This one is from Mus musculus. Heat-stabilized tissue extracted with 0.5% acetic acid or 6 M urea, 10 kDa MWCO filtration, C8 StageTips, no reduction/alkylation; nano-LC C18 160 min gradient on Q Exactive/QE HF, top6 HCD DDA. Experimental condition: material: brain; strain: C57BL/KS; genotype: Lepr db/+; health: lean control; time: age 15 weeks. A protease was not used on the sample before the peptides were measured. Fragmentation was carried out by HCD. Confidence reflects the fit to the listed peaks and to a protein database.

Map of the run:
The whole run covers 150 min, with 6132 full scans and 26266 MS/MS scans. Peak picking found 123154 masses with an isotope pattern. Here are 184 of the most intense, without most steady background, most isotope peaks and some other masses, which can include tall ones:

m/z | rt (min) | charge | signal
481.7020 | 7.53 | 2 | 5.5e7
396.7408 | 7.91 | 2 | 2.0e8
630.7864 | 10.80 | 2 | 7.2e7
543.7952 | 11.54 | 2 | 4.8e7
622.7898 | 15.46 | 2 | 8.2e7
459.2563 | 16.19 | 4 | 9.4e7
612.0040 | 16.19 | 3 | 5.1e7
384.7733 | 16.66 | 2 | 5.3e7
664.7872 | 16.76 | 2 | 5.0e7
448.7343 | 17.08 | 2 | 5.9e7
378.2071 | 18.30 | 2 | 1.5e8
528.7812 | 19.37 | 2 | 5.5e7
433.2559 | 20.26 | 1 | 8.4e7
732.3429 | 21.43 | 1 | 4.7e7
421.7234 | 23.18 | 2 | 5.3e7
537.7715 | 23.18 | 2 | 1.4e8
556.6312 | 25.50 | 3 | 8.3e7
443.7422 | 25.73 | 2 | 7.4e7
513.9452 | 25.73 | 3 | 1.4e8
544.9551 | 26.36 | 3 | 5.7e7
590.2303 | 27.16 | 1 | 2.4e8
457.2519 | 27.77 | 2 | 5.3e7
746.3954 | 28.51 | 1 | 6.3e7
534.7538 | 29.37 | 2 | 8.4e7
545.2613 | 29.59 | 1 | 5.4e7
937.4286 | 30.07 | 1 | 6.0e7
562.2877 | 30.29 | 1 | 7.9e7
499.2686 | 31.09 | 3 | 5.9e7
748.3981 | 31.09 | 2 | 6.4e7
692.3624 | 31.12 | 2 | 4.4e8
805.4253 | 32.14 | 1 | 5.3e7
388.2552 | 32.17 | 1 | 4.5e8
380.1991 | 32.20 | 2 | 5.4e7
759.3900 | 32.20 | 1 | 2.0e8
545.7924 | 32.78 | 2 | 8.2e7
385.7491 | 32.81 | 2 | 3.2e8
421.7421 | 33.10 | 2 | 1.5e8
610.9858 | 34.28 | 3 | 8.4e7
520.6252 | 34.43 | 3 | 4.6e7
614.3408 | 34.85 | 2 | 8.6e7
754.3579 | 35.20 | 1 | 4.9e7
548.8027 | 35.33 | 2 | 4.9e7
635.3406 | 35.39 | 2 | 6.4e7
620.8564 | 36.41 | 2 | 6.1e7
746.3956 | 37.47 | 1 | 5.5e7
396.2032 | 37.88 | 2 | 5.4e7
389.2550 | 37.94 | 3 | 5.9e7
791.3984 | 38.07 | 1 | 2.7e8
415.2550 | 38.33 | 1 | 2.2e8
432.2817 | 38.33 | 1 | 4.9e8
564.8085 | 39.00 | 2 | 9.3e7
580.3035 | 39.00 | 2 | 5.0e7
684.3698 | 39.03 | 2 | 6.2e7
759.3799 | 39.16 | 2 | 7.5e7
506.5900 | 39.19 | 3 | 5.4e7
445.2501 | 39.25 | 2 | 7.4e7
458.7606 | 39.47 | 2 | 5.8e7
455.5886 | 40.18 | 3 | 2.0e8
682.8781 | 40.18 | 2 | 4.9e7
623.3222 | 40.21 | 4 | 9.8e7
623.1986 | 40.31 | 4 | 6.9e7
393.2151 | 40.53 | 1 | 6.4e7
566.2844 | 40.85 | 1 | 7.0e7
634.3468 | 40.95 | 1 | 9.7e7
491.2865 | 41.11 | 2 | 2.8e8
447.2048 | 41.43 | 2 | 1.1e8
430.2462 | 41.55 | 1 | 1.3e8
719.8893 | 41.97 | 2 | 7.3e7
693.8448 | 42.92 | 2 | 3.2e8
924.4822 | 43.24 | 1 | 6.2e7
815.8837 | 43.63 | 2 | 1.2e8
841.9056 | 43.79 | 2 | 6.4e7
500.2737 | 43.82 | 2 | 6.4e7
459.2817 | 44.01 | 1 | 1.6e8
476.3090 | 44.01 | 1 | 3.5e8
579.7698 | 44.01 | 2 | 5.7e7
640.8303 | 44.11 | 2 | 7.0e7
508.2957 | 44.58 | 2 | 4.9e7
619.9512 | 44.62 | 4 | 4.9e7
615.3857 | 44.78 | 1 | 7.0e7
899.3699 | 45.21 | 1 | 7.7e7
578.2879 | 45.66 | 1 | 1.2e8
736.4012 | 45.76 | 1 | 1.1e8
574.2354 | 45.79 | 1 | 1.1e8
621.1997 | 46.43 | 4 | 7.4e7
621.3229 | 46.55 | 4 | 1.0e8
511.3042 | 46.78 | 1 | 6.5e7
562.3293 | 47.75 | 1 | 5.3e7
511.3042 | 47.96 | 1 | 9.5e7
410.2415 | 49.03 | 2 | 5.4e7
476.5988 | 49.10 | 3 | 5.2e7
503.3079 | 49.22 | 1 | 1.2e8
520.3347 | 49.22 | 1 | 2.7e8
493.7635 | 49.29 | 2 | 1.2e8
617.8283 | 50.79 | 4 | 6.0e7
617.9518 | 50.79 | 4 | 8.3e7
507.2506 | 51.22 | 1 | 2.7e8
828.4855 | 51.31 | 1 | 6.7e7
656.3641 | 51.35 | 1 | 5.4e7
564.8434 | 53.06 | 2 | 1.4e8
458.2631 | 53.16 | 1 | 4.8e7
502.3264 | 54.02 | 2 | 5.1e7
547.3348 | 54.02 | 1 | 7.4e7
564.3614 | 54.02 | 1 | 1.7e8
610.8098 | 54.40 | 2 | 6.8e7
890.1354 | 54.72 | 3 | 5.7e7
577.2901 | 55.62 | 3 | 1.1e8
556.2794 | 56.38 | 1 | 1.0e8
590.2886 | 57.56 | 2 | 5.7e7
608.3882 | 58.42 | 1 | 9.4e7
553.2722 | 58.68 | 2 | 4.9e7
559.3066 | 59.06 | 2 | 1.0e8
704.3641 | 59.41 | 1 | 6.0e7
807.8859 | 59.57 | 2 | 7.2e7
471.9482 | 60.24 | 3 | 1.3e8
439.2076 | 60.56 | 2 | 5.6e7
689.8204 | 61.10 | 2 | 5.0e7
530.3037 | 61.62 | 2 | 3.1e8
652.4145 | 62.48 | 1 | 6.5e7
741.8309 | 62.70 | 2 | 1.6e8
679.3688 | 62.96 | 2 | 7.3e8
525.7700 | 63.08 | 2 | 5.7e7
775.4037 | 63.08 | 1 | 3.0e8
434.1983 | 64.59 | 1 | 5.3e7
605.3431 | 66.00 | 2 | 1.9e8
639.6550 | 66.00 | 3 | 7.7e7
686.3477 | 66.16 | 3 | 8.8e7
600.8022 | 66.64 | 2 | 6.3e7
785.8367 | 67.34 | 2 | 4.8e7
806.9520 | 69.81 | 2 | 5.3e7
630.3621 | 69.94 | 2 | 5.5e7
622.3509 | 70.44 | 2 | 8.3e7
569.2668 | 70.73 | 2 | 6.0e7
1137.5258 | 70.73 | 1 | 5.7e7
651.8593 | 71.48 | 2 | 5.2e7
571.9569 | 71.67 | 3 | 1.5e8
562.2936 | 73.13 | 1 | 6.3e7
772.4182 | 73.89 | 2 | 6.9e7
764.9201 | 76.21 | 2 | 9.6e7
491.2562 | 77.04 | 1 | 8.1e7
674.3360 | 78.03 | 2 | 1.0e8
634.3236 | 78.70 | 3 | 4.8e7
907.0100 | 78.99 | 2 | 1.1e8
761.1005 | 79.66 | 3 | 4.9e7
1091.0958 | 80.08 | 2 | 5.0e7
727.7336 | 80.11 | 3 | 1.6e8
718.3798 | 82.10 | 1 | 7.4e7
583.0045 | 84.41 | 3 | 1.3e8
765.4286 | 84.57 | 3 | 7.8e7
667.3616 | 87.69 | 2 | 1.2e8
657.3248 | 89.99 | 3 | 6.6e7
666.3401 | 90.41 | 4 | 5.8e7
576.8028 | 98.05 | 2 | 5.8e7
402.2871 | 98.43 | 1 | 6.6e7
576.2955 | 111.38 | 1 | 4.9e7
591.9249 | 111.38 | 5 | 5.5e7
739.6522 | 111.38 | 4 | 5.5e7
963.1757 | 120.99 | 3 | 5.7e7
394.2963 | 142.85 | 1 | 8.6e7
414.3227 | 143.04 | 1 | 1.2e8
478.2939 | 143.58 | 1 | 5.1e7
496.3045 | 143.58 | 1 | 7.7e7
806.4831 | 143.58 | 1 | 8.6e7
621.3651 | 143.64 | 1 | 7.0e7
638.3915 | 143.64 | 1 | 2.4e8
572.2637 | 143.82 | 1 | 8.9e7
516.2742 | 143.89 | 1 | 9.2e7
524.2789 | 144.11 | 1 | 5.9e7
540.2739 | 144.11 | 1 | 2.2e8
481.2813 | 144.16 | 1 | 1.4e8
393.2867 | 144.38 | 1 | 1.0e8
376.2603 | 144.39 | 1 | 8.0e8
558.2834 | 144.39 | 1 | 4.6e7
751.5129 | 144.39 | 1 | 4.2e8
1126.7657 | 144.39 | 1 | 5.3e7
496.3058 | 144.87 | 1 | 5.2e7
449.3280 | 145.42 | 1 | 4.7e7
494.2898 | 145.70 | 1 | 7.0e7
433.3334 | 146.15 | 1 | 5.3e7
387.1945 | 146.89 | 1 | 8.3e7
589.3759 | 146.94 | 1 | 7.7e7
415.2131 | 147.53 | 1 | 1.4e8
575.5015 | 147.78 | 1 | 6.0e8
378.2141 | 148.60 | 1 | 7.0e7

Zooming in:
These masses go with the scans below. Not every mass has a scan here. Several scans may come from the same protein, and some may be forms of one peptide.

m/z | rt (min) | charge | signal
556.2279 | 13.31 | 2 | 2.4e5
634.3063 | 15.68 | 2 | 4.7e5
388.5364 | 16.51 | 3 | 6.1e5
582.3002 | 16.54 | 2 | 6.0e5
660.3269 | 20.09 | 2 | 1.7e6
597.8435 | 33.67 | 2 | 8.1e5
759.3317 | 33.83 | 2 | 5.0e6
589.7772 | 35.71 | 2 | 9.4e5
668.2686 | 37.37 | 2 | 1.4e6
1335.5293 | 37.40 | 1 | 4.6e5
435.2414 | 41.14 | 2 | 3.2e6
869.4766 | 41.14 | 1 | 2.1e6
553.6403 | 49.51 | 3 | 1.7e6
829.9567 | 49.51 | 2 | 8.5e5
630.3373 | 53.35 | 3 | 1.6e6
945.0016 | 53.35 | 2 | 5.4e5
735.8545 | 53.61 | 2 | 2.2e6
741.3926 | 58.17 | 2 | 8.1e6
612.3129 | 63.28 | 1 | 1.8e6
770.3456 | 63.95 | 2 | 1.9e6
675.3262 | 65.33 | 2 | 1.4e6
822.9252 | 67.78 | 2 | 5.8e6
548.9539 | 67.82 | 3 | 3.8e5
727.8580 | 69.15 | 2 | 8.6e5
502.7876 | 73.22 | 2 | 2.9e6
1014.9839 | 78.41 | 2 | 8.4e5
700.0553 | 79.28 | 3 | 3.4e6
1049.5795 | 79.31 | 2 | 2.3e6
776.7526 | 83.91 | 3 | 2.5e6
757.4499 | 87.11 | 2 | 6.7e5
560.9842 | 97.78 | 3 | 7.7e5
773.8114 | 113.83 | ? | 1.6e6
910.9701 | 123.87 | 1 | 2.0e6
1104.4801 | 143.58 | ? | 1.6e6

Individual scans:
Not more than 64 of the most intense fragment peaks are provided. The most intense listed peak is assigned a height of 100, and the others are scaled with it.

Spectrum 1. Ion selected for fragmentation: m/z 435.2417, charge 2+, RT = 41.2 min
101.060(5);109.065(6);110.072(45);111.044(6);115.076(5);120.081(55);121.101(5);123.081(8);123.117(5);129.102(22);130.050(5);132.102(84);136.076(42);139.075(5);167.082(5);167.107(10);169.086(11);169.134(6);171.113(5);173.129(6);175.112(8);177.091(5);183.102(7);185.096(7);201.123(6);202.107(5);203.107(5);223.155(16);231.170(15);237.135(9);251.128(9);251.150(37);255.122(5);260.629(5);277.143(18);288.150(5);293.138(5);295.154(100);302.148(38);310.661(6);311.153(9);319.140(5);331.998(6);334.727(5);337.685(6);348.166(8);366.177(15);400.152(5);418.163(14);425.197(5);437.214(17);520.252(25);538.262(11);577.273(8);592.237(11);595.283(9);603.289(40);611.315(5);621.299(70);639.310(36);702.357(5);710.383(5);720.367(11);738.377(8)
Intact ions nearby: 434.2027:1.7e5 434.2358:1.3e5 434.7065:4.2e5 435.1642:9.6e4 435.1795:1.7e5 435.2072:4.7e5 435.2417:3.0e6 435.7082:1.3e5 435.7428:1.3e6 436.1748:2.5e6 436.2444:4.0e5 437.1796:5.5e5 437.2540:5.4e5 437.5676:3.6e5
Fragment matches:
  110.072 H immonium
  132.102 y1
  173.129 internal TV-CO
  201.123 internal TV
  223.155 a2
  231.170 y2
  251.150 b2
  260.629 b5-H2O 2+
  311.153 b6-H2O 2+
  348.166 b3-H2O
  366.177 b3
  437.214 b4
  520.252 b5-H2O
  538.262 b5
  611.315 a6
  621.299 b6-H2O
  639.310 b6
  710.383 a7
  720.367 b7-H2O
  738.377 b7
Proposed peptides:
1. HLDATTVL (prob. 99%)

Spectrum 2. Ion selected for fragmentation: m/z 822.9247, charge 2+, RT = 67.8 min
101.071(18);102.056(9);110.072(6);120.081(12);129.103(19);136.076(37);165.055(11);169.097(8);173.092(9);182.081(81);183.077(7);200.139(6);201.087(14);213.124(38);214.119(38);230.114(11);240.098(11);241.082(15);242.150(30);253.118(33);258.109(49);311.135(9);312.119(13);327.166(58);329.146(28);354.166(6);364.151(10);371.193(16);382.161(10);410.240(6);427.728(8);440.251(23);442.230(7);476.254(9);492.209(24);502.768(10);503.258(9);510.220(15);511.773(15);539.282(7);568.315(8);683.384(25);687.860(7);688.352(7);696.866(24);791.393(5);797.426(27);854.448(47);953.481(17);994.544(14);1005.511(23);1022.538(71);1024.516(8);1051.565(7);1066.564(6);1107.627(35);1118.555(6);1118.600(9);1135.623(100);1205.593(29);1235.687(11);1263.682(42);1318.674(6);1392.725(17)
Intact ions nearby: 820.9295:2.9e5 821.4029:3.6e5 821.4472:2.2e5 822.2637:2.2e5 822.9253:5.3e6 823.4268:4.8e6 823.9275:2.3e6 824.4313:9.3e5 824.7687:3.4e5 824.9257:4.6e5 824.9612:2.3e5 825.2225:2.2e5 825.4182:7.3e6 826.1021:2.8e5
Fragment matches:
  101.071 Q immonium
  102.056 E immonium
  136.076 Y immonium
  169.097 internal PA
  173.092 internal EA-CO
  182.081 y1
  183.077 internal EA-H2O
  201.087 internal EA
  213.124 b2
  214.119 internal VN
  230.114 internal QE-CO
  240.098 internal QE-H2O
  242.150 internal LQ
  253.118 y2
  258.109 internal QE
  311.135 internal QEA-H2O
  327.166 b3
  329.146 internal QEA
  364.151 y3-H2O
  371.193 internal LQE
  382.161 y3
  410.240 internal PALQ
  427.728 b8 2+
  440.251 b4
  442.230 internal ALQE
  476.254 b9 2+
  492.209 y4-H2O
  502.768 b10-H2O 2+
  503.258 b10-NH3 2+
  510.220 y4
  511.773 b10 2+
  539.282 internal PALQE
  568.315 b11 2+
  683.384 b6
  687.860 b13-H2O 2+
  688.352 b13-NH3 2+
  696.866 b13 2+
  791.393 y7
  797.426 b7
  854.448 b8
  994.544 a10
  1005.511 b10-NH3
  1022.538 b10
  1107.627 a11
  1118.555 y10
  1118.600 b11-NH3
  1135.623 b11
  1205.593 y11
  1235.687 a12
  1263.682 b12
  1318.674 y12
  1392.725 b13
Proposed peptides:
1. [+42.0106]-AVNLSRNGPALQEAY (prob. 99%)

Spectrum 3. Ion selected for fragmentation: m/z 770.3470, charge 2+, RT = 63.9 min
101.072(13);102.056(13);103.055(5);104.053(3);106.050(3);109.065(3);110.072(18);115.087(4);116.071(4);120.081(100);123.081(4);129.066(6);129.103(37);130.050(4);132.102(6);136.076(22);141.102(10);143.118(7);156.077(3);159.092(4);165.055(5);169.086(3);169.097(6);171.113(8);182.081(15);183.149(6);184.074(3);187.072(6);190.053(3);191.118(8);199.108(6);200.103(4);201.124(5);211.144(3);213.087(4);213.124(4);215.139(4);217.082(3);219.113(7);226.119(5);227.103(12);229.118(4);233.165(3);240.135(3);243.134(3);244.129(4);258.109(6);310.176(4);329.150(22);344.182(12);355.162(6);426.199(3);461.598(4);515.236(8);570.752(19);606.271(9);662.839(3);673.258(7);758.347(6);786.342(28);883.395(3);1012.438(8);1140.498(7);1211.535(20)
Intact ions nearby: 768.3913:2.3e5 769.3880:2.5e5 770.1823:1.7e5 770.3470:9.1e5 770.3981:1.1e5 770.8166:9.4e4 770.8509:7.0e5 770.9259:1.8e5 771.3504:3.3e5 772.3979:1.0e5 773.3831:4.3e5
Fragment matches:
  101.072 a2
  102.056 E immonium
  110.072 H immonium
  120.081 F immonium
  129.066 b2
  136.076 Y immonium
  182.081 y1
  183.149 internal LP-CO
  187.072 internal GE
  191.118 internal AF-CO
  199.108 internal PE-CO
  200.103 internal QA
  211.144 internal LP
  219.113 internal AF
  227.103 internal PE
  258.109 b3
  329.150 y2
  355.162 internal PEQ
  426.199 internal PEQA
  570.752 b10 2+
  606.271 b11 2+
  673.258 b6
  758.347 a7
  786.342 b7
  883.395 b8
  1012.438 b9
  1140.498 b10
  1211.535 b11
Proposed peptides:
1. AGEYDHLPEQAFY (prob. 99%)

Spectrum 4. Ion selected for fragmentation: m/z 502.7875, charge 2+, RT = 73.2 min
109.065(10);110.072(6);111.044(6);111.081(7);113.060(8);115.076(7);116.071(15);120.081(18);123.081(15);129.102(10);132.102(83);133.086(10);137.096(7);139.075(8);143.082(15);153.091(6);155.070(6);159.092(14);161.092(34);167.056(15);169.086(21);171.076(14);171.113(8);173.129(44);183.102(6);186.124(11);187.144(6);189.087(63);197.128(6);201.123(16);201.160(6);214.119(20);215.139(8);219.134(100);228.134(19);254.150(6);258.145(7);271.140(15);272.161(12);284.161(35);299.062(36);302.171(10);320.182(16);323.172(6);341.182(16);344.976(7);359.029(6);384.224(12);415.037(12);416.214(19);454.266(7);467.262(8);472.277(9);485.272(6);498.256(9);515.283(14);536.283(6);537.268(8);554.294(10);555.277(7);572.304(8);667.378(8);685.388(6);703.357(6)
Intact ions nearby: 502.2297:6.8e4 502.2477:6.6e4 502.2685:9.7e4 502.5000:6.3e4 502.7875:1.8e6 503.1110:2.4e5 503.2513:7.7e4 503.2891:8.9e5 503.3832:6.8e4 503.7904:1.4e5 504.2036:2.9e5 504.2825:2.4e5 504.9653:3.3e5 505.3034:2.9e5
Fragment matches: none
Proposed peptides: no confident match

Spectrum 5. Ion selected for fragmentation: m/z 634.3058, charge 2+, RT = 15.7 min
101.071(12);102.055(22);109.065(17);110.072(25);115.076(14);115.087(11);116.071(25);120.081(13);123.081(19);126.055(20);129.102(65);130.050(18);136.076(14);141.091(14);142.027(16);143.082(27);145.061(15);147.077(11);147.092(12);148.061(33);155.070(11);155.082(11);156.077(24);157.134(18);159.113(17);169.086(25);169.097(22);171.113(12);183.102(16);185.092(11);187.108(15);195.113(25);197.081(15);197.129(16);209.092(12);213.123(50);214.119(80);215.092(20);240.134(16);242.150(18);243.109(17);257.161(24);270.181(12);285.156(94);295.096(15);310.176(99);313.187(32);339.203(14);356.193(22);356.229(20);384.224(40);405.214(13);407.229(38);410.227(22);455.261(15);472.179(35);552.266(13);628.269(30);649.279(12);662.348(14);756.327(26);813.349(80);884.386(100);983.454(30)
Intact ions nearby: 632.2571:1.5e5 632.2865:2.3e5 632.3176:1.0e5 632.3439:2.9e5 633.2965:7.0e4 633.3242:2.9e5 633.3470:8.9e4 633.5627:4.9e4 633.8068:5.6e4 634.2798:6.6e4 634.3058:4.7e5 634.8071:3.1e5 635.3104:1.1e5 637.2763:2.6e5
Fragment matches:
  110.072 H immonium
  115.087 a2
  143.082 b2
  156.077 y1
  214.119 b3
  242.150 internal AAV
  243.109 y2
  257.161 a4
  285.156 b4
  313.187 internal AAAV
  356.229 a5
  384.224 b5
  455.261 b6
  472.179 y5
  628.269 y7
  756.327 y9
  813.349 y10
  884.386 y11
  983.454 y12
Proposed peptides:
1. AAAAVAGGAGVGGDSH (prob. 99%)

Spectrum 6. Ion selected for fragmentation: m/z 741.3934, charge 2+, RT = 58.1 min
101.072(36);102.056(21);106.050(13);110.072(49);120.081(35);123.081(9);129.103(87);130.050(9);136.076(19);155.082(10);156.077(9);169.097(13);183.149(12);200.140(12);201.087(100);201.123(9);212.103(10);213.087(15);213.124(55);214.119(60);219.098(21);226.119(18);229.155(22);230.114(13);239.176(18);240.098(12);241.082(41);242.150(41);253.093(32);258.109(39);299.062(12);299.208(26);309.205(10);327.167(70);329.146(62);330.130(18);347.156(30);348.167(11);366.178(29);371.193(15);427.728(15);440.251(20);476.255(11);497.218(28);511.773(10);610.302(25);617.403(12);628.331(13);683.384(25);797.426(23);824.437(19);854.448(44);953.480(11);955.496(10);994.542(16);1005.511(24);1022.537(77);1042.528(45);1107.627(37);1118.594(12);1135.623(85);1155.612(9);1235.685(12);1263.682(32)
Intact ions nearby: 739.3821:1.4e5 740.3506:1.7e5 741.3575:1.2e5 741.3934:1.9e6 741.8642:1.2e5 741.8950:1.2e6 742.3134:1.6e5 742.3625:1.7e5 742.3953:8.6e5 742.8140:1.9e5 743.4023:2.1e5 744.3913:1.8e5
Against scan 2, the neutral mass is about 163.06 Da lighter. The peaks in common include scan 2's b7, b8, b8 2+, b9 2+, b10, b10 2+, b11 and b12. Moved by the same mass: scan 2's y3 to 219.098 (y2 here), y4 to 347.156 (y3 here), y7 to 628.331 (y6 here), y10 to 955.496 (y9 here), y11 to 1042.528 (y10 here).
Fragment matches:
  101.072 Q immonium
  102.056 E immonium
  155.082 internal GP
  169.097 internal PA
  201.087 y2-H2O
  201.123 internal LS
  213.124 b2
  214.119 internal VN
  219.098 y2
  226.119 internal GPA
  230.114 internal QE-CO
  240.098 internal QE-H2O
  242.150 internal LQ
  258.109 internal QE
  327.167 b3
  329.146 y3-H2O
  330.130 y3-NH3
  347.156 y3
  371.193 internal LQE
  427.728 b8 2+
  440.251 b4
  476.255 b9 2+
  511.773 b10 2+
  628.331 y6
  683.384 b6
  797.426 b7
  854.448 b8
  955.496 y9
  994.542 a10
  1005.511 b10-NH3
  1022.537 b10
  1042.528 y10
  1107.627 a11
  1118.594 b11-NH3
  1135.623 b11
  1155.612 y11
  1235.685 a12
  1263.682 b12
Proposed peptides:
1. [+42.0106]-AVNLSRNGPALQEA (prob. 99%)

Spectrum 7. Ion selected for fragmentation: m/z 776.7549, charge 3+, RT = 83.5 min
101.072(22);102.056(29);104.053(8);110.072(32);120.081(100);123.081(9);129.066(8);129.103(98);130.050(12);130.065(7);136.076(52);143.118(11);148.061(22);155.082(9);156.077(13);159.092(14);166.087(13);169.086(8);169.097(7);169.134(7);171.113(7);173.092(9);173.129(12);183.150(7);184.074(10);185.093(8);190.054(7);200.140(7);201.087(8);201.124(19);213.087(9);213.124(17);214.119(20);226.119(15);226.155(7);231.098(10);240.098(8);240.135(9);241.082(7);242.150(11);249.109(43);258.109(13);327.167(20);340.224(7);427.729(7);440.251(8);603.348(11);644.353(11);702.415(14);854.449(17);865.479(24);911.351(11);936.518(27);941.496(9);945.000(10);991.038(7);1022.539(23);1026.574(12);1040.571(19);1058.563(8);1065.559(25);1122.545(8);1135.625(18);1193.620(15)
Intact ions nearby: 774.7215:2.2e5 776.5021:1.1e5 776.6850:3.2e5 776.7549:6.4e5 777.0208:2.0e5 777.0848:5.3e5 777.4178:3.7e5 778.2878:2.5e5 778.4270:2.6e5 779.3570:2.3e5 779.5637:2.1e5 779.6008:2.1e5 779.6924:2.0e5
Relative to scan 2, this peptide measures about 683.41 Da heavier. Shared peaks include that scan's b2, b3, b4, b8, b8 2+, b10 and b11. Shifted by that mass: scan 2's y1 to 865.479 (y7 here), y2 to 936.518 (y8 here), y3 to 1065.559 (y9 here), y4 to 1193.620 (y10 here).
Fragment matches:
  101.072 Q immonium
  102.056 E immonium
  130.050 y1-H2O
  136.076 Y immonium
  148.061 y1
  213.124 b2
  226.119 internal GPA
  231.098 y2-H2O
  249.109 y2
  327.167 b3
  427.729 b8 2+
  440.251 b4
  603.348 y5
  702.415 y6
  854.449 b8
  865.479 y7
  936.518 y8
  941.496 b17 2+
  945.000 y17 2+
  991.038 b18 2+
  1022.539 b10
  1040.571 b19 2+
  1058.563 y19 2+
  1065.559 y9
  1135.625 b11
  1193.620 y10
Proposed peptides:
1. [+42.0106]-AVNLSRNGPALQEAYVRVVTE (prob. 99%)

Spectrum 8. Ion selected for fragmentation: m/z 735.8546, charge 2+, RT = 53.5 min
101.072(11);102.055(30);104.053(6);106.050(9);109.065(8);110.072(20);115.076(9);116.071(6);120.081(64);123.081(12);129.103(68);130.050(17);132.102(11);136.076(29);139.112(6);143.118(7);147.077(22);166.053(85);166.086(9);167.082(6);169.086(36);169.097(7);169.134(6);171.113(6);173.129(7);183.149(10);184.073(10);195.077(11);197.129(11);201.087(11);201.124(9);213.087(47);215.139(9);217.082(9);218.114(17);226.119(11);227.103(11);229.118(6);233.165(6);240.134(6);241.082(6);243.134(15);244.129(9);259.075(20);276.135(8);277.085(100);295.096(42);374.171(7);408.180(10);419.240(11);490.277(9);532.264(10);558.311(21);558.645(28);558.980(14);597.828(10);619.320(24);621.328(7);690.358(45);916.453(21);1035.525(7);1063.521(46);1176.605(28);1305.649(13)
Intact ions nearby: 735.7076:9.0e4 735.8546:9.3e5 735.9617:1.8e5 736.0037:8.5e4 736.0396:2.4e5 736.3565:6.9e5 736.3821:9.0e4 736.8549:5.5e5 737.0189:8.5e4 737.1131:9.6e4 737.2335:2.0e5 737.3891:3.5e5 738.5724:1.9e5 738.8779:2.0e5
Fragment matches:
  102.055 E immonium
  104.053 M immonium
  110.072 H immonium
  120.081 F immonium
  166.053 y1
  169.097 b2
  201.087 internal AE
  215.139 internal IE-CO
  227.103 internal PE
  243.134 internal IE
  277.085 y2-H2O
  295.096 y2
  374.171 internal PEF
  408.180 y3
  419.240 b4
  490.277 b5
  532.264 b10 2+
  619.320 b6
  690.358 b7
  916.453 b9
  1035.525 a10
  1063.521 b10
  1176.605 b11
  1305.649 b12
Proposed peptides:
1. APIHAEAPEFIEM[+15.9949] (prob. 99%)

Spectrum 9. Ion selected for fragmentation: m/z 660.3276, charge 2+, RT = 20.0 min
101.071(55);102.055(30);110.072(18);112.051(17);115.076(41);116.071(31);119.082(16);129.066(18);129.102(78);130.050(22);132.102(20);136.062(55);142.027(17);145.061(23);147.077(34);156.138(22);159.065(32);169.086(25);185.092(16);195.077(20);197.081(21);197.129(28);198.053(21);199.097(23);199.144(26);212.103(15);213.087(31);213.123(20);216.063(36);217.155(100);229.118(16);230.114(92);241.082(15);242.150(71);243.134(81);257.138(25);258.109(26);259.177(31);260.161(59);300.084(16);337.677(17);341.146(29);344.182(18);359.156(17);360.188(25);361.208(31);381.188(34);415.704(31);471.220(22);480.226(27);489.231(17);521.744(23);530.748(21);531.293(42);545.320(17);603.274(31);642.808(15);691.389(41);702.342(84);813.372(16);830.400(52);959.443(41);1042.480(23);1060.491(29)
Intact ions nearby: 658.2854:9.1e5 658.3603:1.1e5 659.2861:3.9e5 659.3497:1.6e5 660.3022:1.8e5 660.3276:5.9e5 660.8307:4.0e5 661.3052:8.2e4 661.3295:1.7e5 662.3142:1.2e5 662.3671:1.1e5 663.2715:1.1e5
Fragment matches:
  101.071 Q immonium
  102.055 E immonium
  132.102 y1
  145.061 b2
  242.150 y2-H2O
  243.134 y2-NH3
  260.161 y2
  341.146 internal QET-H2O
  344.182 y3-NH3
  359.156 internal QET
  360.188 b4
  361.208 y3
  415.704 b8 2+
  471.220 b5-H2O
  480.226 b9 2+
  489.231 b5
  521.744 b10-H2O 2+
  530.748 b10 2+
  603.274 b6
  702.342 b7
  813.372 b8-NH3
  830.400 b8
  959.443 b9
  1042.480 b10-H2O
  1060.491 b10
Proposed peptides:
1. SGSKENVQETQI (prob. 99%)

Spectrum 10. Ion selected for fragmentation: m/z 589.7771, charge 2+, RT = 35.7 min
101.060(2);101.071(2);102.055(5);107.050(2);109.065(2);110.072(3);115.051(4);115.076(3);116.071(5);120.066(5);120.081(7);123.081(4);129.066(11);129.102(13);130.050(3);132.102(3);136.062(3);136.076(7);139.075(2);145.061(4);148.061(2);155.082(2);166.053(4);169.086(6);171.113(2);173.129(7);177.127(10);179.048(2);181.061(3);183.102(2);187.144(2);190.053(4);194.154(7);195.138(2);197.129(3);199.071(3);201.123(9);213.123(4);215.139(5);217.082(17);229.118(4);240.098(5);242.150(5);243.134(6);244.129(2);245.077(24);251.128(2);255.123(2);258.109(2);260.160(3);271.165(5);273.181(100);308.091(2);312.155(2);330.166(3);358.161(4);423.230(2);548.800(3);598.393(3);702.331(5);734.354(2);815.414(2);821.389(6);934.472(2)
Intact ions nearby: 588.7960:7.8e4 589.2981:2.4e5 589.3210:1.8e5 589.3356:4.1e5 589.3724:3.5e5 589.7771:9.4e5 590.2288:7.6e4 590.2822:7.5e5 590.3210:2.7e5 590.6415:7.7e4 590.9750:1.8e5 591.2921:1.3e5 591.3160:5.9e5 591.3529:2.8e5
Fragment matches:
  102.055 y1-H2O
  120.066 y1
  215.139 y2-H2O
  217.082 a2
  245.077 b2
  330.166 a3
  358.161 b3
  734.354 y6
  821.389 y7
  934.472 y8
Proposed peptides:
1. DELSEEDKLT (prob. 90%)

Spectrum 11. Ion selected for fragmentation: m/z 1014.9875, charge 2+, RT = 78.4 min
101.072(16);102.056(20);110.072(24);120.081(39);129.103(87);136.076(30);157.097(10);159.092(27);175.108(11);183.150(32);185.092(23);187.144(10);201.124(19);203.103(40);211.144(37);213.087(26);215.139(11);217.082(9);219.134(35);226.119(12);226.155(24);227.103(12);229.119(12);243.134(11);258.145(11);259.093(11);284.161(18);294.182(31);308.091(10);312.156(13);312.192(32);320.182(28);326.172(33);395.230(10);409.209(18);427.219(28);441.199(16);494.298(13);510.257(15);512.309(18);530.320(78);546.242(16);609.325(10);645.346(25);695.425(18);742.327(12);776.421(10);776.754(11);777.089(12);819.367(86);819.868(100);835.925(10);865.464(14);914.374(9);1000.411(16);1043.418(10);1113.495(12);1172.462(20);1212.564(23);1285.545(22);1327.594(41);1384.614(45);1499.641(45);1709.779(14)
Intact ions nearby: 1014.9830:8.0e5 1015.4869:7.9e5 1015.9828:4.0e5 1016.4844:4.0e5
Fragment matches:
  102.056 E immonium
  201.124 y2-H2O
  219.134 y2
  294.182 internal PLT-H2O
  312.156 internal VDP
  312.192 internal PLT
  320.182 y3
  326.172 internal DPL
  427.219 internal DPLT
  512.309 y5-H2O
  530.320 y5
  645.346 y6
  742.327 internal PKEEEE
  914.374 b8
  1043.418 b9
  1172.462 b10
  1285.545 b11
  1384.614 b12
  1499.641 b13
  1709.779 b15
Proposed peptides:
1. GDPKEEEEEELVDPLTTV (prob. 90%)

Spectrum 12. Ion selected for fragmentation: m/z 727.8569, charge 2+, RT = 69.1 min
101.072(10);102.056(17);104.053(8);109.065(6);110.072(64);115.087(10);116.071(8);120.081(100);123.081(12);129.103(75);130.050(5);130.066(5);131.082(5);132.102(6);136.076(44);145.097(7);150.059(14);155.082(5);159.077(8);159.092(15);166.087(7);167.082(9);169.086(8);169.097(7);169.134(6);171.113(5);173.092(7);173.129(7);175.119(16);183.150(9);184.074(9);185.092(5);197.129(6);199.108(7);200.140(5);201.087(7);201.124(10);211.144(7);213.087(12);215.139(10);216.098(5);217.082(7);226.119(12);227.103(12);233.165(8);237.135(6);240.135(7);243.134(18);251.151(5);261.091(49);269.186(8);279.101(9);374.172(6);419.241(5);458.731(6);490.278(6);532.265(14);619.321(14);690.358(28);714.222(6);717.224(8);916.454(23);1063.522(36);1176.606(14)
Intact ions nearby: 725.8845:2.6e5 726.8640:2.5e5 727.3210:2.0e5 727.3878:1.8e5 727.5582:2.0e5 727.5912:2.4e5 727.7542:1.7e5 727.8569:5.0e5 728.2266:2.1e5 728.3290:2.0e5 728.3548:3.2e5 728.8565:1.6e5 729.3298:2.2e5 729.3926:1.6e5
Relative to scan 8, the neutral mass is about 16.00 Da lighter. Recurring here: that scan's b4, b5, b6, b7, b9, b10, b10 2+ and b11. Moved by the same mass: scan 8's y1 to 150.059, y2 to 279.101.
Fragment matches:
  102.056 E immonium
  104.053 M immonium
  110.072 H immonium
  120.081 F immonium
  150.059 y1
  169.097 b2
  173.092 internal AE-CO
  183.150 internal PI-CO
  199.108 internal PE-CO
  201.087 internal AE
  211.144 internal PI
  215.139 internal IE-CO
  227.103 internal PE
  243.134 internal IE
  251.151 internal IH
  261.091 y2-H2O
  279.101 y2
  374.172 y3-H2O
  419.241 b4
  458.731 b9 2+
  490.278 b5
  532.265 b10 2+
  619.321 b6
  690.358 b7
  916.454 b9
  1063.522 b10
  1176.606 b11
Proposed peptides:
1. APIHAEAPEFIEM (prob. 99%)

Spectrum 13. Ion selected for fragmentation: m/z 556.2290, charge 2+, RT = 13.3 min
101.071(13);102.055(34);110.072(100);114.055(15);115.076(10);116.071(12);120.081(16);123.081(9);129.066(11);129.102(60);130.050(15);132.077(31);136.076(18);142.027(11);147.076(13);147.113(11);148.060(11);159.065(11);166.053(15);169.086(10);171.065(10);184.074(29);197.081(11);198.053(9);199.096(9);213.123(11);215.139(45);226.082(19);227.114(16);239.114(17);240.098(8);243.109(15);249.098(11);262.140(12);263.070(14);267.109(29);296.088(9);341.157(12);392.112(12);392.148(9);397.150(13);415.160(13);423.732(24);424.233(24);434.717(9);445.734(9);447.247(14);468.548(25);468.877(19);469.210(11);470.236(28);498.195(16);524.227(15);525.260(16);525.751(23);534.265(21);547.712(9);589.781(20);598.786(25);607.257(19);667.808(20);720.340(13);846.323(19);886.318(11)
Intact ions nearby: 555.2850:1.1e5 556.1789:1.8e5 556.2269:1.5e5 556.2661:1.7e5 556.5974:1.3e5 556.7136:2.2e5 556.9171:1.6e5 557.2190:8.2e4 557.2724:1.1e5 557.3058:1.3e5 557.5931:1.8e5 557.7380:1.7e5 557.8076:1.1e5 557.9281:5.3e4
Fragment matches:
  102.055 E immonium
  129.102 y1-H2O
  147.113 y1
  262.140 y2
  263.070 b2
  392.112 b3
  524.227 prec-CH4SO 2+
  547.712 prec-NH3 2+
  607.257 y5
  720.340 y6
Proposed peptides:
1. M[+15.9949]DELSEEDK (prob. 90%)

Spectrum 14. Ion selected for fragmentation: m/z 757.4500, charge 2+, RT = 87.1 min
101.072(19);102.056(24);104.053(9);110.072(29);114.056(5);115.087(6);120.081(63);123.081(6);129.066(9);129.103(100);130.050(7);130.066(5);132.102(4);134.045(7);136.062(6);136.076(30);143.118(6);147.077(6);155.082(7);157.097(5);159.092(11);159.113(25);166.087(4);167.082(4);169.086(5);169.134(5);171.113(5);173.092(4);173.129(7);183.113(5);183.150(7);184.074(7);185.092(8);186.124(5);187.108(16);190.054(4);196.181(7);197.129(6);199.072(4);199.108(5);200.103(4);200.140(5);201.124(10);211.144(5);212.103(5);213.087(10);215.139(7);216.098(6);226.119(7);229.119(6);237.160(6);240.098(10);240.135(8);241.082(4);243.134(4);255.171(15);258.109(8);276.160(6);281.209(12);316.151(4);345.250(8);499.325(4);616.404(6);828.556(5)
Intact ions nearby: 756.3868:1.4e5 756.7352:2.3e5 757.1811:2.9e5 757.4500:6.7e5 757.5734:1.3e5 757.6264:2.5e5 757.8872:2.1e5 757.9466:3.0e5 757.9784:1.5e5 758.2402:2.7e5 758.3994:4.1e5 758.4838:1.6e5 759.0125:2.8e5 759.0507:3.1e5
Fragment matches:
  101.072 Q immonium
  102.056 E immonium
  159.113 a2
  187.108 b2
  316.151 b3
  345.250 y3
  616.404 y6
  828.556 y8
Proposed peptides:
1. SVEQEILVTGIKVV (prob. 90%)

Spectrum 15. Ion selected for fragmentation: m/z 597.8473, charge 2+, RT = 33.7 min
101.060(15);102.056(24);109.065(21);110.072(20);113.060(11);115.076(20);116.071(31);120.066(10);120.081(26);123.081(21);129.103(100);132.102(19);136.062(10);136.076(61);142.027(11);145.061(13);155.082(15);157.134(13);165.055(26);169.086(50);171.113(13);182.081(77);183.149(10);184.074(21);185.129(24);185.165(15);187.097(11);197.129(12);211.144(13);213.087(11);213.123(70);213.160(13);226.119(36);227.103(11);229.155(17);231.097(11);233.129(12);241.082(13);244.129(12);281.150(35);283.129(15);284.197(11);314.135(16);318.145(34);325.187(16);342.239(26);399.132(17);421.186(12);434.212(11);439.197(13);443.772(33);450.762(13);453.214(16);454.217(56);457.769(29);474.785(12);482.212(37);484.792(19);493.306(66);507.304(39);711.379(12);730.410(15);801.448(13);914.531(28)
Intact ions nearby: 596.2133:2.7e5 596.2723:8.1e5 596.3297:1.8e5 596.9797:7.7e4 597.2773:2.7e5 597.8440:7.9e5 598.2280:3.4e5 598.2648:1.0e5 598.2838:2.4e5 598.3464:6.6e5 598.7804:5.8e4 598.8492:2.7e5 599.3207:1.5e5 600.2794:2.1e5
Fragment matches:
  136.076 Y immonium
  182.081 y1
  226.119 b2-H2O
  227.103 b2-NH3
  244.129 b2
  281.150 y2
  284.197 internal VAL
  457.769 b9 2+
  507.304 b10 2+
  730.410 b7
  801.448 b8
  914.531 b9
Proposed peptides:
1. KDATSKVALVY (prob. 85%)

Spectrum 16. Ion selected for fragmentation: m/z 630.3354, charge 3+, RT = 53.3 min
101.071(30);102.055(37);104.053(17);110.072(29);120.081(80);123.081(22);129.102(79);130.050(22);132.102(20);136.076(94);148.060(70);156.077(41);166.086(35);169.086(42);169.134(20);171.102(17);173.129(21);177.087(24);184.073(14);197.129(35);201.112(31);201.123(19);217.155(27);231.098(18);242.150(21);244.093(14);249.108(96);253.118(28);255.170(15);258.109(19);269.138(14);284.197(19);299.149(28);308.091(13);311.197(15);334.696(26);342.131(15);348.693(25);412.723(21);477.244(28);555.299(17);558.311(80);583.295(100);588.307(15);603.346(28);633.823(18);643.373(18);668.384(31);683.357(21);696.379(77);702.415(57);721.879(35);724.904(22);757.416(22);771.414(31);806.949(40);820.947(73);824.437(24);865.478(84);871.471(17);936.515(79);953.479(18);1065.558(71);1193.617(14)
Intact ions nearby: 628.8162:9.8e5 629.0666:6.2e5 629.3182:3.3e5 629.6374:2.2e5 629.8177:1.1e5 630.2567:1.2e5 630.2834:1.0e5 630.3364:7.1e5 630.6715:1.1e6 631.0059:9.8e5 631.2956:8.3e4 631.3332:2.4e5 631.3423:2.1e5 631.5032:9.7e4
Relative to scan 7, this peptide measures about 439.26 Da lighter. The peaks in common include scan 7's y1, y2, y5, y6, y7, y8, y9 and y10. Shifted by that mass, divided by the ion's charge: that scan's b10 to 583.295 (b6 here), b11 to 696.379 (b7 here), b17 2+ to 721.879 (b13 2+ here), b18 2+ to 771.414 (b14 2+ here), b19 2+ to 820.947 (b15 2+ here).
Fragment matches:
  101.071 Q immonium
  102.055 E immonium
  130.050 y1-H2O
  136.076 Y immonium
  148.060 y1
  173.129 internal VT-CO
  201.123 internal VT
  231.098 y2-H2O
  242.150 internal LQ
  249.108 y2
  258.109 internal QE
  348.693 b7 2+
  412.723 b8 2+
  477.244 b9 2+
  555.299 a6
  583.295 b6
  588.307 y10-H2O 2+
  603.346 y5
  668.384 a7
  696.379 b7
  702.415 y6
  721.879 b13 2+
  771.414 b14 2+
  820.947 b15 2+
  824.437 b8
  865.478 y7
  871.471 b16 2+
  936.515 y8
  953.479 b9
  1065.558 y9
  1193.617 y10
Proposed peptides:
1. SRNGPALQEAYVRVVTE (prob. 99%)

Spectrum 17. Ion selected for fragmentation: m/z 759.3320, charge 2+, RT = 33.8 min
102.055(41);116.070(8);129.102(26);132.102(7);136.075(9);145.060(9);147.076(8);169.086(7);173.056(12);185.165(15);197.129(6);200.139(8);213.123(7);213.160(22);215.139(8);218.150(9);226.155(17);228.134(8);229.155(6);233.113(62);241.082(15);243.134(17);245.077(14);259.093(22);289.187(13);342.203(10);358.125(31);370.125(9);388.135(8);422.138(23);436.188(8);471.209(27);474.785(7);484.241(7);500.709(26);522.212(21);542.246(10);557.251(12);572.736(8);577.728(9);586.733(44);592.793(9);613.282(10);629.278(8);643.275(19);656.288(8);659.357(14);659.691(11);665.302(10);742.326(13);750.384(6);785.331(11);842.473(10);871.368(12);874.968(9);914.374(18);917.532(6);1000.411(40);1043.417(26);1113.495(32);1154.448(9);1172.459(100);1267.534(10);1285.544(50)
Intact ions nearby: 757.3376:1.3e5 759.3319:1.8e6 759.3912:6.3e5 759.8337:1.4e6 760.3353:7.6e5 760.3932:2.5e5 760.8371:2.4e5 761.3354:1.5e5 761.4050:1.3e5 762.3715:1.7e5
Against scan 11, the neutral mass is about 511.31 Da lighter. The peaks in common include that scan's b8, b9, b10 and b11.
Fragment matches:
  102.055 E immonium
  145.060 a2
  173.056 b2
  233.113 y2
  342.203 internal ELV
  370.125 internal EEE-H2O
  388.135 internal EEE
  484.241 internal PKEE
  522.212 b9 2+
  577.728 b10-H2O 2+
  586.733 b10 2+
  613.282 internal PKEEE
  643.275 b11 2+
  656.288 b6
  742.326 internal PKEEEE
  785.331 b7
  914.374 b8
  1043.417 b9
  1154.448 b10-H2O
  1172.459 b10
  1267.534 b11-H2O
  1285.544 b11
Proposed peptides:
1. GDPKEEEEEELVD (prob. 99%)

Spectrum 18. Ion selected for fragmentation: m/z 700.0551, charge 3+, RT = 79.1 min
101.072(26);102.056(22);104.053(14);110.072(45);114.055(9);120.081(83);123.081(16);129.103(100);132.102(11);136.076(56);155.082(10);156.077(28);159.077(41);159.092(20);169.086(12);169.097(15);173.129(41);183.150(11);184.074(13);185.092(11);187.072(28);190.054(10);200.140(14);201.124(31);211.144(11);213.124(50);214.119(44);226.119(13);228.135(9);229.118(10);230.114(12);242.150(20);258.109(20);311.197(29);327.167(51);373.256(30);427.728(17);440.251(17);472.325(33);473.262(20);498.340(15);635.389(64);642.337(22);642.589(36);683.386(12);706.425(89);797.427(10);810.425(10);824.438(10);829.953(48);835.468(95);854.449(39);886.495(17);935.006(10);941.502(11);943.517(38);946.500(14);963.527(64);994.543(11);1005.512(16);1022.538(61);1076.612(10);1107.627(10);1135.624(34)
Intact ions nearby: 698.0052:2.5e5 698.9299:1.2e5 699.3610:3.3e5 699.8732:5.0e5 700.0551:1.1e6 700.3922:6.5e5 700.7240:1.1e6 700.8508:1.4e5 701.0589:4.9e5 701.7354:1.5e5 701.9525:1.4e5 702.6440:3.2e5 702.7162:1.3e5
Relative to scan 7, this peptide measures about 230.10 Da lighter. Recurring here: scan 7's b2, b3, b4, b8, b8 2+, b10, b11 and b17 2+. Shifted by that mass: that scan's y5 to 373.256 (y3 here), y6 to 472.325 (y4 here), y7 to 635.389 (y5 here), y8 to 706.425 (y6 here), y9 to 835.468 (y7 here).
Fragment matches:
  101.072 Q immonium
  102.056 E immonium
  114.055 b1
  136.076 Y immonium
  155.082 internal GP
  169.097 internal PA
  173.129 internal LS-CO
  200.140 internal NL-CO
  201.124 internal LS
  213.124 b2
  214.119 internal VN
  226.119 internal GPA
  228.135 internal NL
  230.114 internal QE-CO
  242.150 internal LQ
  258.109 internal QE
  327.167 b3
  373.256 y3
  427.728 b8 2+
  440.251 b4
  472.325 y4
  473.262 y8-H2O 2+
  635.389 y5
  683.386 b6
  706.425 y6
  797.427 b7
  829.953 y15 2+
  835.468 y7
  854.449 b8
  886.495 y16 2+
  935.006 y17-NH3 2+
  941.502 b17 2+
  943.517 y17 2+
  946.500 y8-NH3
  963.527 y8
  994.543 a10
  1005.512 b10-NH3
  1022.538 b10
  1076.612 y9
  1107.627 a11
  1135.624 b11
Proposed peptides:
1. [+42.0106]-AVNLSRNGPALQEAYVRVV (prob. 99%)

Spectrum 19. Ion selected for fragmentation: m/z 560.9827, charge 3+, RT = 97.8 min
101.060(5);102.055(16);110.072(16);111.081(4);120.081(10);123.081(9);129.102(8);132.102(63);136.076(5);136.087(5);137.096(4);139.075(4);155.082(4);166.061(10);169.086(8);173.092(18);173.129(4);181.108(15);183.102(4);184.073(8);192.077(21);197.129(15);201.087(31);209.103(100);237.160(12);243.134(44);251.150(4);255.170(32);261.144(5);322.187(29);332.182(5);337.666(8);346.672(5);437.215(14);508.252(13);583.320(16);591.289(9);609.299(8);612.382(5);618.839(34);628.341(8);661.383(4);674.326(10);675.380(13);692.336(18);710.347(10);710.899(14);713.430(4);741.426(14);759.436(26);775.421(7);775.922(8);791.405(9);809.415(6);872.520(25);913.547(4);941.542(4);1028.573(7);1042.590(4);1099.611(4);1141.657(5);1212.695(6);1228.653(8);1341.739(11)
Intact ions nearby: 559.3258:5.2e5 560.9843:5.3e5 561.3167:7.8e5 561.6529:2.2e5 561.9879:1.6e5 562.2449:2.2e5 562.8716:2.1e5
Fragment matches:
  102.055 E immonium
  110.072 H immonium
  132.102 y1
  155.082 internal AT-H2O
  173.092 internal AT
  181.108 a2
  201.087 internal AE
  209.103 b2
  243.134 y2-H2O
  251.150 internal HL
  261.144 y2
  322.187 b3
  332.182 y3
  346.672 b7-H2O 2+
  437.215 b4
  508.252 b5
  583.320 b11 2+
  591.289 b6-H2O
  609.299 b6
  618.839 b12 2+
  675.380 b13 2+
  692.336 b7-H2O
  710.347 b7
  710.899 b14 2+
  741.426 y7-H2O
  759.436 y7
  775.421 b15 2+
  775.922 b15 2+ M+1
  791.405 b8-H2O
  809.415 b8
  872.520 y8
  1341.739 y13-H2O
Proposed peptides:
1. AHLDATTVLSRAIAEL (prob. 99%)

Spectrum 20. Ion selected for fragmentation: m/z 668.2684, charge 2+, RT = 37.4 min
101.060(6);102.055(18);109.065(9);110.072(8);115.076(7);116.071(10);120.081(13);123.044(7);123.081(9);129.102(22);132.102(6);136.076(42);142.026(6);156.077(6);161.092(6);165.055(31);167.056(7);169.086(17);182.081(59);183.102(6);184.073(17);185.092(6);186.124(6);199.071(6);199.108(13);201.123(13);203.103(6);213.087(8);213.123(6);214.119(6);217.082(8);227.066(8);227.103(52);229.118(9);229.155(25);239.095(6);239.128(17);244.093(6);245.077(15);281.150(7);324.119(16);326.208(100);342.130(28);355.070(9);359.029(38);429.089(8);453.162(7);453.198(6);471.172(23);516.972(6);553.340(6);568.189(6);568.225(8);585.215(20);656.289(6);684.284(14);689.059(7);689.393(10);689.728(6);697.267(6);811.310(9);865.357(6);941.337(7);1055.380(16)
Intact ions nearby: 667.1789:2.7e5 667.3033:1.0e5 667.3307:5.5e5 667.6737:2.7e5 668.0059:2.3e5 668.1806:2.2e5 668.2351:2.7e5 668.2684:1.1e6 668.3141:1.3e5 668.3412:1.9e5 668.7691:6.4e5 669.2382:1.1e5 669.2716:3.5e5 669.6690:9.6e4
Fragment matches:
  102.055 a1
  136.076 Y immonium
  182.081 y1
  217.082 a2
  227.066 b2-H2O
  245.077 b2
  281.150 y2
  324.119 b3-H2O
  342.130 b3
  453.162 b4-H2O
  453.198 internal PEPE
  471.172 b4
  568.225 b5
  585.215 internal PEDEN
  684.284 internal PEDENV
  697.267 b6
  865.357 y7
  941.337 b8
  1055.380 b9
Proposed peptides:
1. EDPEPEDENVY (prob. 99%)

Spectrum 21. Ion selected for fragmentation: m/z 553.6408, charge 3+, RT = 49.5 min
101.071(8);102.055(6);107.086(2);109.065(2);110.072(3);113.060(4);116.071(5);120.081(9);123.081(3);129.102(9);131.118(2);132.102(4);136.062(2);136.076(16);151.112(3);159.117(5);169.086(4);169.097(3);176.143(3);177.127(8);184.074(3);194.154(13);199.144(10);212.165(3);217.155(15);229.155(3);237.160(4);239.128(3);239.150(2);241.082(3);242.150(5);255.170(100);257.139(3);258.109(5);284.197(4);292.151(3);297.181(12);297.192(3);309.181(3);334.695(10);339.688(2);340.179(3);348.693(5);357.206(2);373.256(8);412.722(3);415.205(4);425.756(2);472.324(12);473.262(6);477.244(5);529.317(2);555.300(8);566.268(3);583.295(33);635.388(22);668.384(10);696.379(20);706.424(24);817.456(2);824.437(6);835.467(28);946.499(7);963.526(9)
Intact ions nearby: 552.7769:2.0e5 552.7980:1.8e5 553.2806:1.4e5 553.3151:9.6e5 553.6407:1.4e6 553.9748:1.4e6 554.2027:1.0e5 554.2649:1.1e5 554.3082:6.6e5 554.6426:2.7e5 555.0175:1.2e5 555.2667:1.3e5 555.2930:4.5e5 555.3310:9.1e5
Against scan 16, the neutral mass is about 230.08 Da lighter. Shared peaks include that scan's b6, b7, b7 2+, b8, b8 2+ and b9 2+. Moved by the same mass: that scan's y5 to 373.256 (y3 here), y6 to 472.324 (y4 here), y7 to 635.388 (y5 here), y8 to 706.424 (y6 here), y9 to 835.467 (y7 here).
Fragment matches:
  101.071 Q immonium
  102.055 E immonium
  136.076 Y immonium
  169.097 internal PA
  199.144 y2-H2O
  217.155 y2
  242.150 internal LQ
  258.109 internal QE
  292.151 b6 2+
  339.688 b7-H2O 2+
  348.693 b7 2+
  373.256 y3
  412.722 b8 2+
  415.205 b4
  472.324 y4
  473.262 y8-H2O 2+
  477.244 b9 2+
  555.300 a6
  566.268 b6-NH3
  583.295 b6
  635.388 y5
  668.384 a7
  696.379 b7
  706.424 y6
  817.456 y7-H2O
  824.437 b8
  835.467 y7
  946.499 y8-NH3
  963.526 y8
Proposed peptides:
1. SRNGPALQEAYVRVV (prob. 99%)

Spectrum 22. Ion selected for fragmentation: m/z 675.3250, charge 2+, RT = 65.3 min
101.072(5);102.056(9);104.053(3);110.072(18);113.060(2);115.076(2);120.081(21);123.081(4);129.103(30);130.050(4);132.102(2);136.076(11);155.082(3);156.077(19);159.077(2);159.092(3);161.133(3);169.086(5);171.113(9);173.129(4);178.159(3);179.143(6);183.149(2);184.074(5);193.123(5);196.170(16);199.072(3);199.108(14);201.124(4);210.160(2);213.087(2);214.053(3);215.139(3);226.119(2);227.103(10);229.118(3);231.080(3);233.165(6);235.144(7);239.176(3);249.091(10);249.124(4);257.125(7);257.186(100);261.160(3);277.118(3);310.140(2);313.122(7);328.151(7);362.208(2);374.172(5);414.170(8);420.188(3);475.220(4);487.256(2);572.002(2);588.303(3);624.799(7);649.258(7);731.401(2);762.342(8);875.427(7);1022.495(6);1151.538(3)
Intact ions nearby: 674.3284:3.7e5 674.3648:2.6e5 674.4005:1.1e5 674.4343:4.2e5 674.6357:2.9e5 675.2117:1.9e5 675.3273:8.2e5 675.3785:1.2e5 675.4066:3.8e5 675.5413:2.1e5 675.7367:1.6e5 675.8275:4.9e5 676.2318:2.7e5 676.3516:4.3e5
Fragment matches:
  102.056 E immonium
  110.072 H immonium
  120.081 F immonium
  136.076 Y immonium
  156.077 y1
  171.113 a2
  199.108 b2
  257.125 y2
  310.140 b3-H2O
  328.151 b3
  374.172 internal PEF
  420.188 y3
  475.220 b4
  487.256 internal PEFL
  588.303 b5
  624.799 y10 2+
  649.258 y5
  762.342 y6
  875.427 y7
  1022.495 y8
  1151.538 y9
Proposed peptides:
1. TPEFLINDYTH (prob. 99%)

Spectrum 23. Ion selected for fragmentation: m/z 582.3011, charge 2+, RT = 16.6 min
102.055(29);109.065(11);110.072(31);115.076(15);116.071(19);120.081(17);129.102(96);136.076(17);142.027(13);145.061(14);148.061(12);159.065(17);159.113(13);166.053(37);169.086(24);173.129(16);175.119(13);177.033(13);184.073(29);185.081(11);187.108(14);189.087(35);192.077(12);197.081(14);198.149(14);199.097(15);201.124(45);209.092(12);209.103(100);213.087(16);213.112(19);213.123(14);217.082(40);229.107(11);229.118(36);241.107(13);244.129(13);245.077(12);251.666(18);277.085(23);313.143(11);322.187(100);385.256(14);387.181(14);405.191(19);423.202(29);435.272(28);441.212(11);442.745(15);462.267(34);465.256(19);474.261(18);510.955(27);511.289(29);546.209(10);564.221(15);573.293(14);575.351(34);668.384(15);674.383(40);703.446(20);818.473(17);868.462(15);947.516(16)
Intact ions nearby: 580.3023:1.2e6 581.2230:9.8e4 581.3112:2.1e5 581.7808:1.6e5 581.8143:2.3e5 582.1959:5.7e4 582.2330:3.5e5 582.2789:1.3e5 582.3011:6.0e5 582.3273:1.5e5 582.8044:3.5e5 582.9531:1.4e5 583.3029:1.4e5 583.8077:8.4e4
Fragment matches:
  102.055 E immonium
  175.119 y1
  189.087 a2
  217.082 b2
  462.267 y4
  465.256 y8-H2O 2+
  474.261 y8 2+
  573.293 prec-H2O 2+
  575.351 y5
  703.446 y6
  818.473 y7
  947.516 y8
Proposed peptides:
1. SEEDKLTVSR (prob. 99%)

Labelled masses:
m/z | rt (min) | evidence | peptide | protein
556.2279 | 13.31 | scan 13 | M[+15.9949]DELSEEDK | Atp5f1b
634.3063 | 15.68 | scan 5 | AAAAVAGGAGVGGDSH | Lrrc4b
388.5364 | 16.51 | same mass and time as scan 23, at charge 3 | SEEDKLTVSR | Atp5f1b
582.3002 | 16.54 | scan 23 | SEEDKLTVSR | Atp5f1b
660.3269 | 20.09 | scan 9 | SGSKENVQETQI | Lrrc4b
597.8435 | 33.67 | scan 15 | KDATSKVALVY | Atp5f1b
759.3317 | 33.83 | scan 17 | GDPKEEEEEELVD | Uqcrh
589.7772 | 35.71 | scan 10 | DELSEEDKLT | Atp5f1b
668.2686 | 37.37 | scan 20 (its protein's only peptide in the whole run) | EDPEPEDENVY | Ndufb11 (rests on one peptide)
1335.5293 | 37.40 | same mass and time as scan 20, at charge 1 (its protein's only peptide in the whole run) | EDPEPEDENVY | Ndufb11 (rests on one peptide)
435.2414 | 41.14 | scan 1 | HLDATTVL | Atp5f1b
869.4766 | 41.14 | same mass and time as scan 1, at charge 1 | HLDATTVL | Atp5f1b
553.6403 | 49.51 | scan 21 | SRNGPALQEAYVRVV | Dbnl
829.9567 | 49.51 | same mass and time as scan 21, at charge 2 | SRNGPALQEAYVRVV | Dbnl
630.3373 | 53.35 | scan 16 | SRNGPALQEAYVRVVTE | Dbnl
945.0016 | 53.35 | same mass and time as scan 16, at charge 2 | SRNGPALQEAYVRVVTE | Dbnl
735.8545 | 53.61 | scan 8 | APIHAEAPEFIEM[+15.9949] | Atp5f1b
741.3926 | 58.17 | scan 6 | [+42.0106]-AVNLSRNGPALQEA | Dbnl
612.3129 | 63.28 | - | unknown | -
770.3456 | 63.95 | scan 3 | AGEYDHLPEQAFY | Atp5f1b
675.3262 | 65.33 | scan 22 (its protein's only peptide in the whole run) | TPEFLINDYTH | Atp2b3 (rests on one peptide)
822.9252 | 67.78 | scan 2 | [+42.0106]-AVNLSRNGPALQEAY | Dbnl
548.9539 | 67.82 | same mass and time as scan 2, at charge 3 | [+42.0106]-AVNLSRNGPALQEAY | Dbnl
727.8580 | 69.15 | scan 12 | APIHAEAPEFIEM | Atp5f1b
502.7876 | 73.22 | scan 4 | unknown | -
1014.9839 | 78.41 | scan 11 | GDPKEEEEEELVDPLTTV | Uqcrh
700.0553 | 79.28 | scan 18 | [+42.0106]-AVNLSRNGPALQEAYVRVV | Dbnl
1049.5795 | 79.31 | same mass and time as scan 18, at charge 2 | [+42.0106]-AVNLSRNGPALQEAYVRVV | Dbnl
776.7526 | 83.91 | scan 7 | [+42.0106]-AVNLSRNGPALQEAYVRVVTE | Dbnl
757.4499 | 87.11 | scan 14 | SVEQEILVTGIKVV | Atp5f1b
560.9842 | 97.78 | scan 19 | AHLDATTVLSRAIAEL | Atp5f1b
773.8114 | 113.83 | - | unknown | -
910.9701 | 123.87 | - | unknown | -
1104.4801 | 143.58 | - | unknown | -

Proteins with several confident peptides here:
- Scans 1, 3, 8, 10, 12, 13, 14, 15, 19 and 23: 9 peptides of ATP synthase F(1) complex catalytic subunit beta, mitochondrial (Atp5f1b, P56480). These scans cover residues 164-190, 259-269, 377-392, 443-456 and 496-508 of its 529 residues.
- Scans 2, 6, 7, 16, 18 and 21: 6 peptides of Drebrin-like protein (Dbnl, Q62418). These scans cover residues 2-22 of its 436 residues.
- Scans 5 and 9: 2 peptides of Leucine-rich repeat-containing protein 4B (Lrrc4b, P0C192). These scans cover residues 632-647 and 698-709 of its 709 residues.
- Scans 11 and 17: 2 peptides of Cytochrome b-c1 complex subunit 6, mitochondrial (Uqcrh, P99028). These scans cover residues 14-31 of its 89 residues.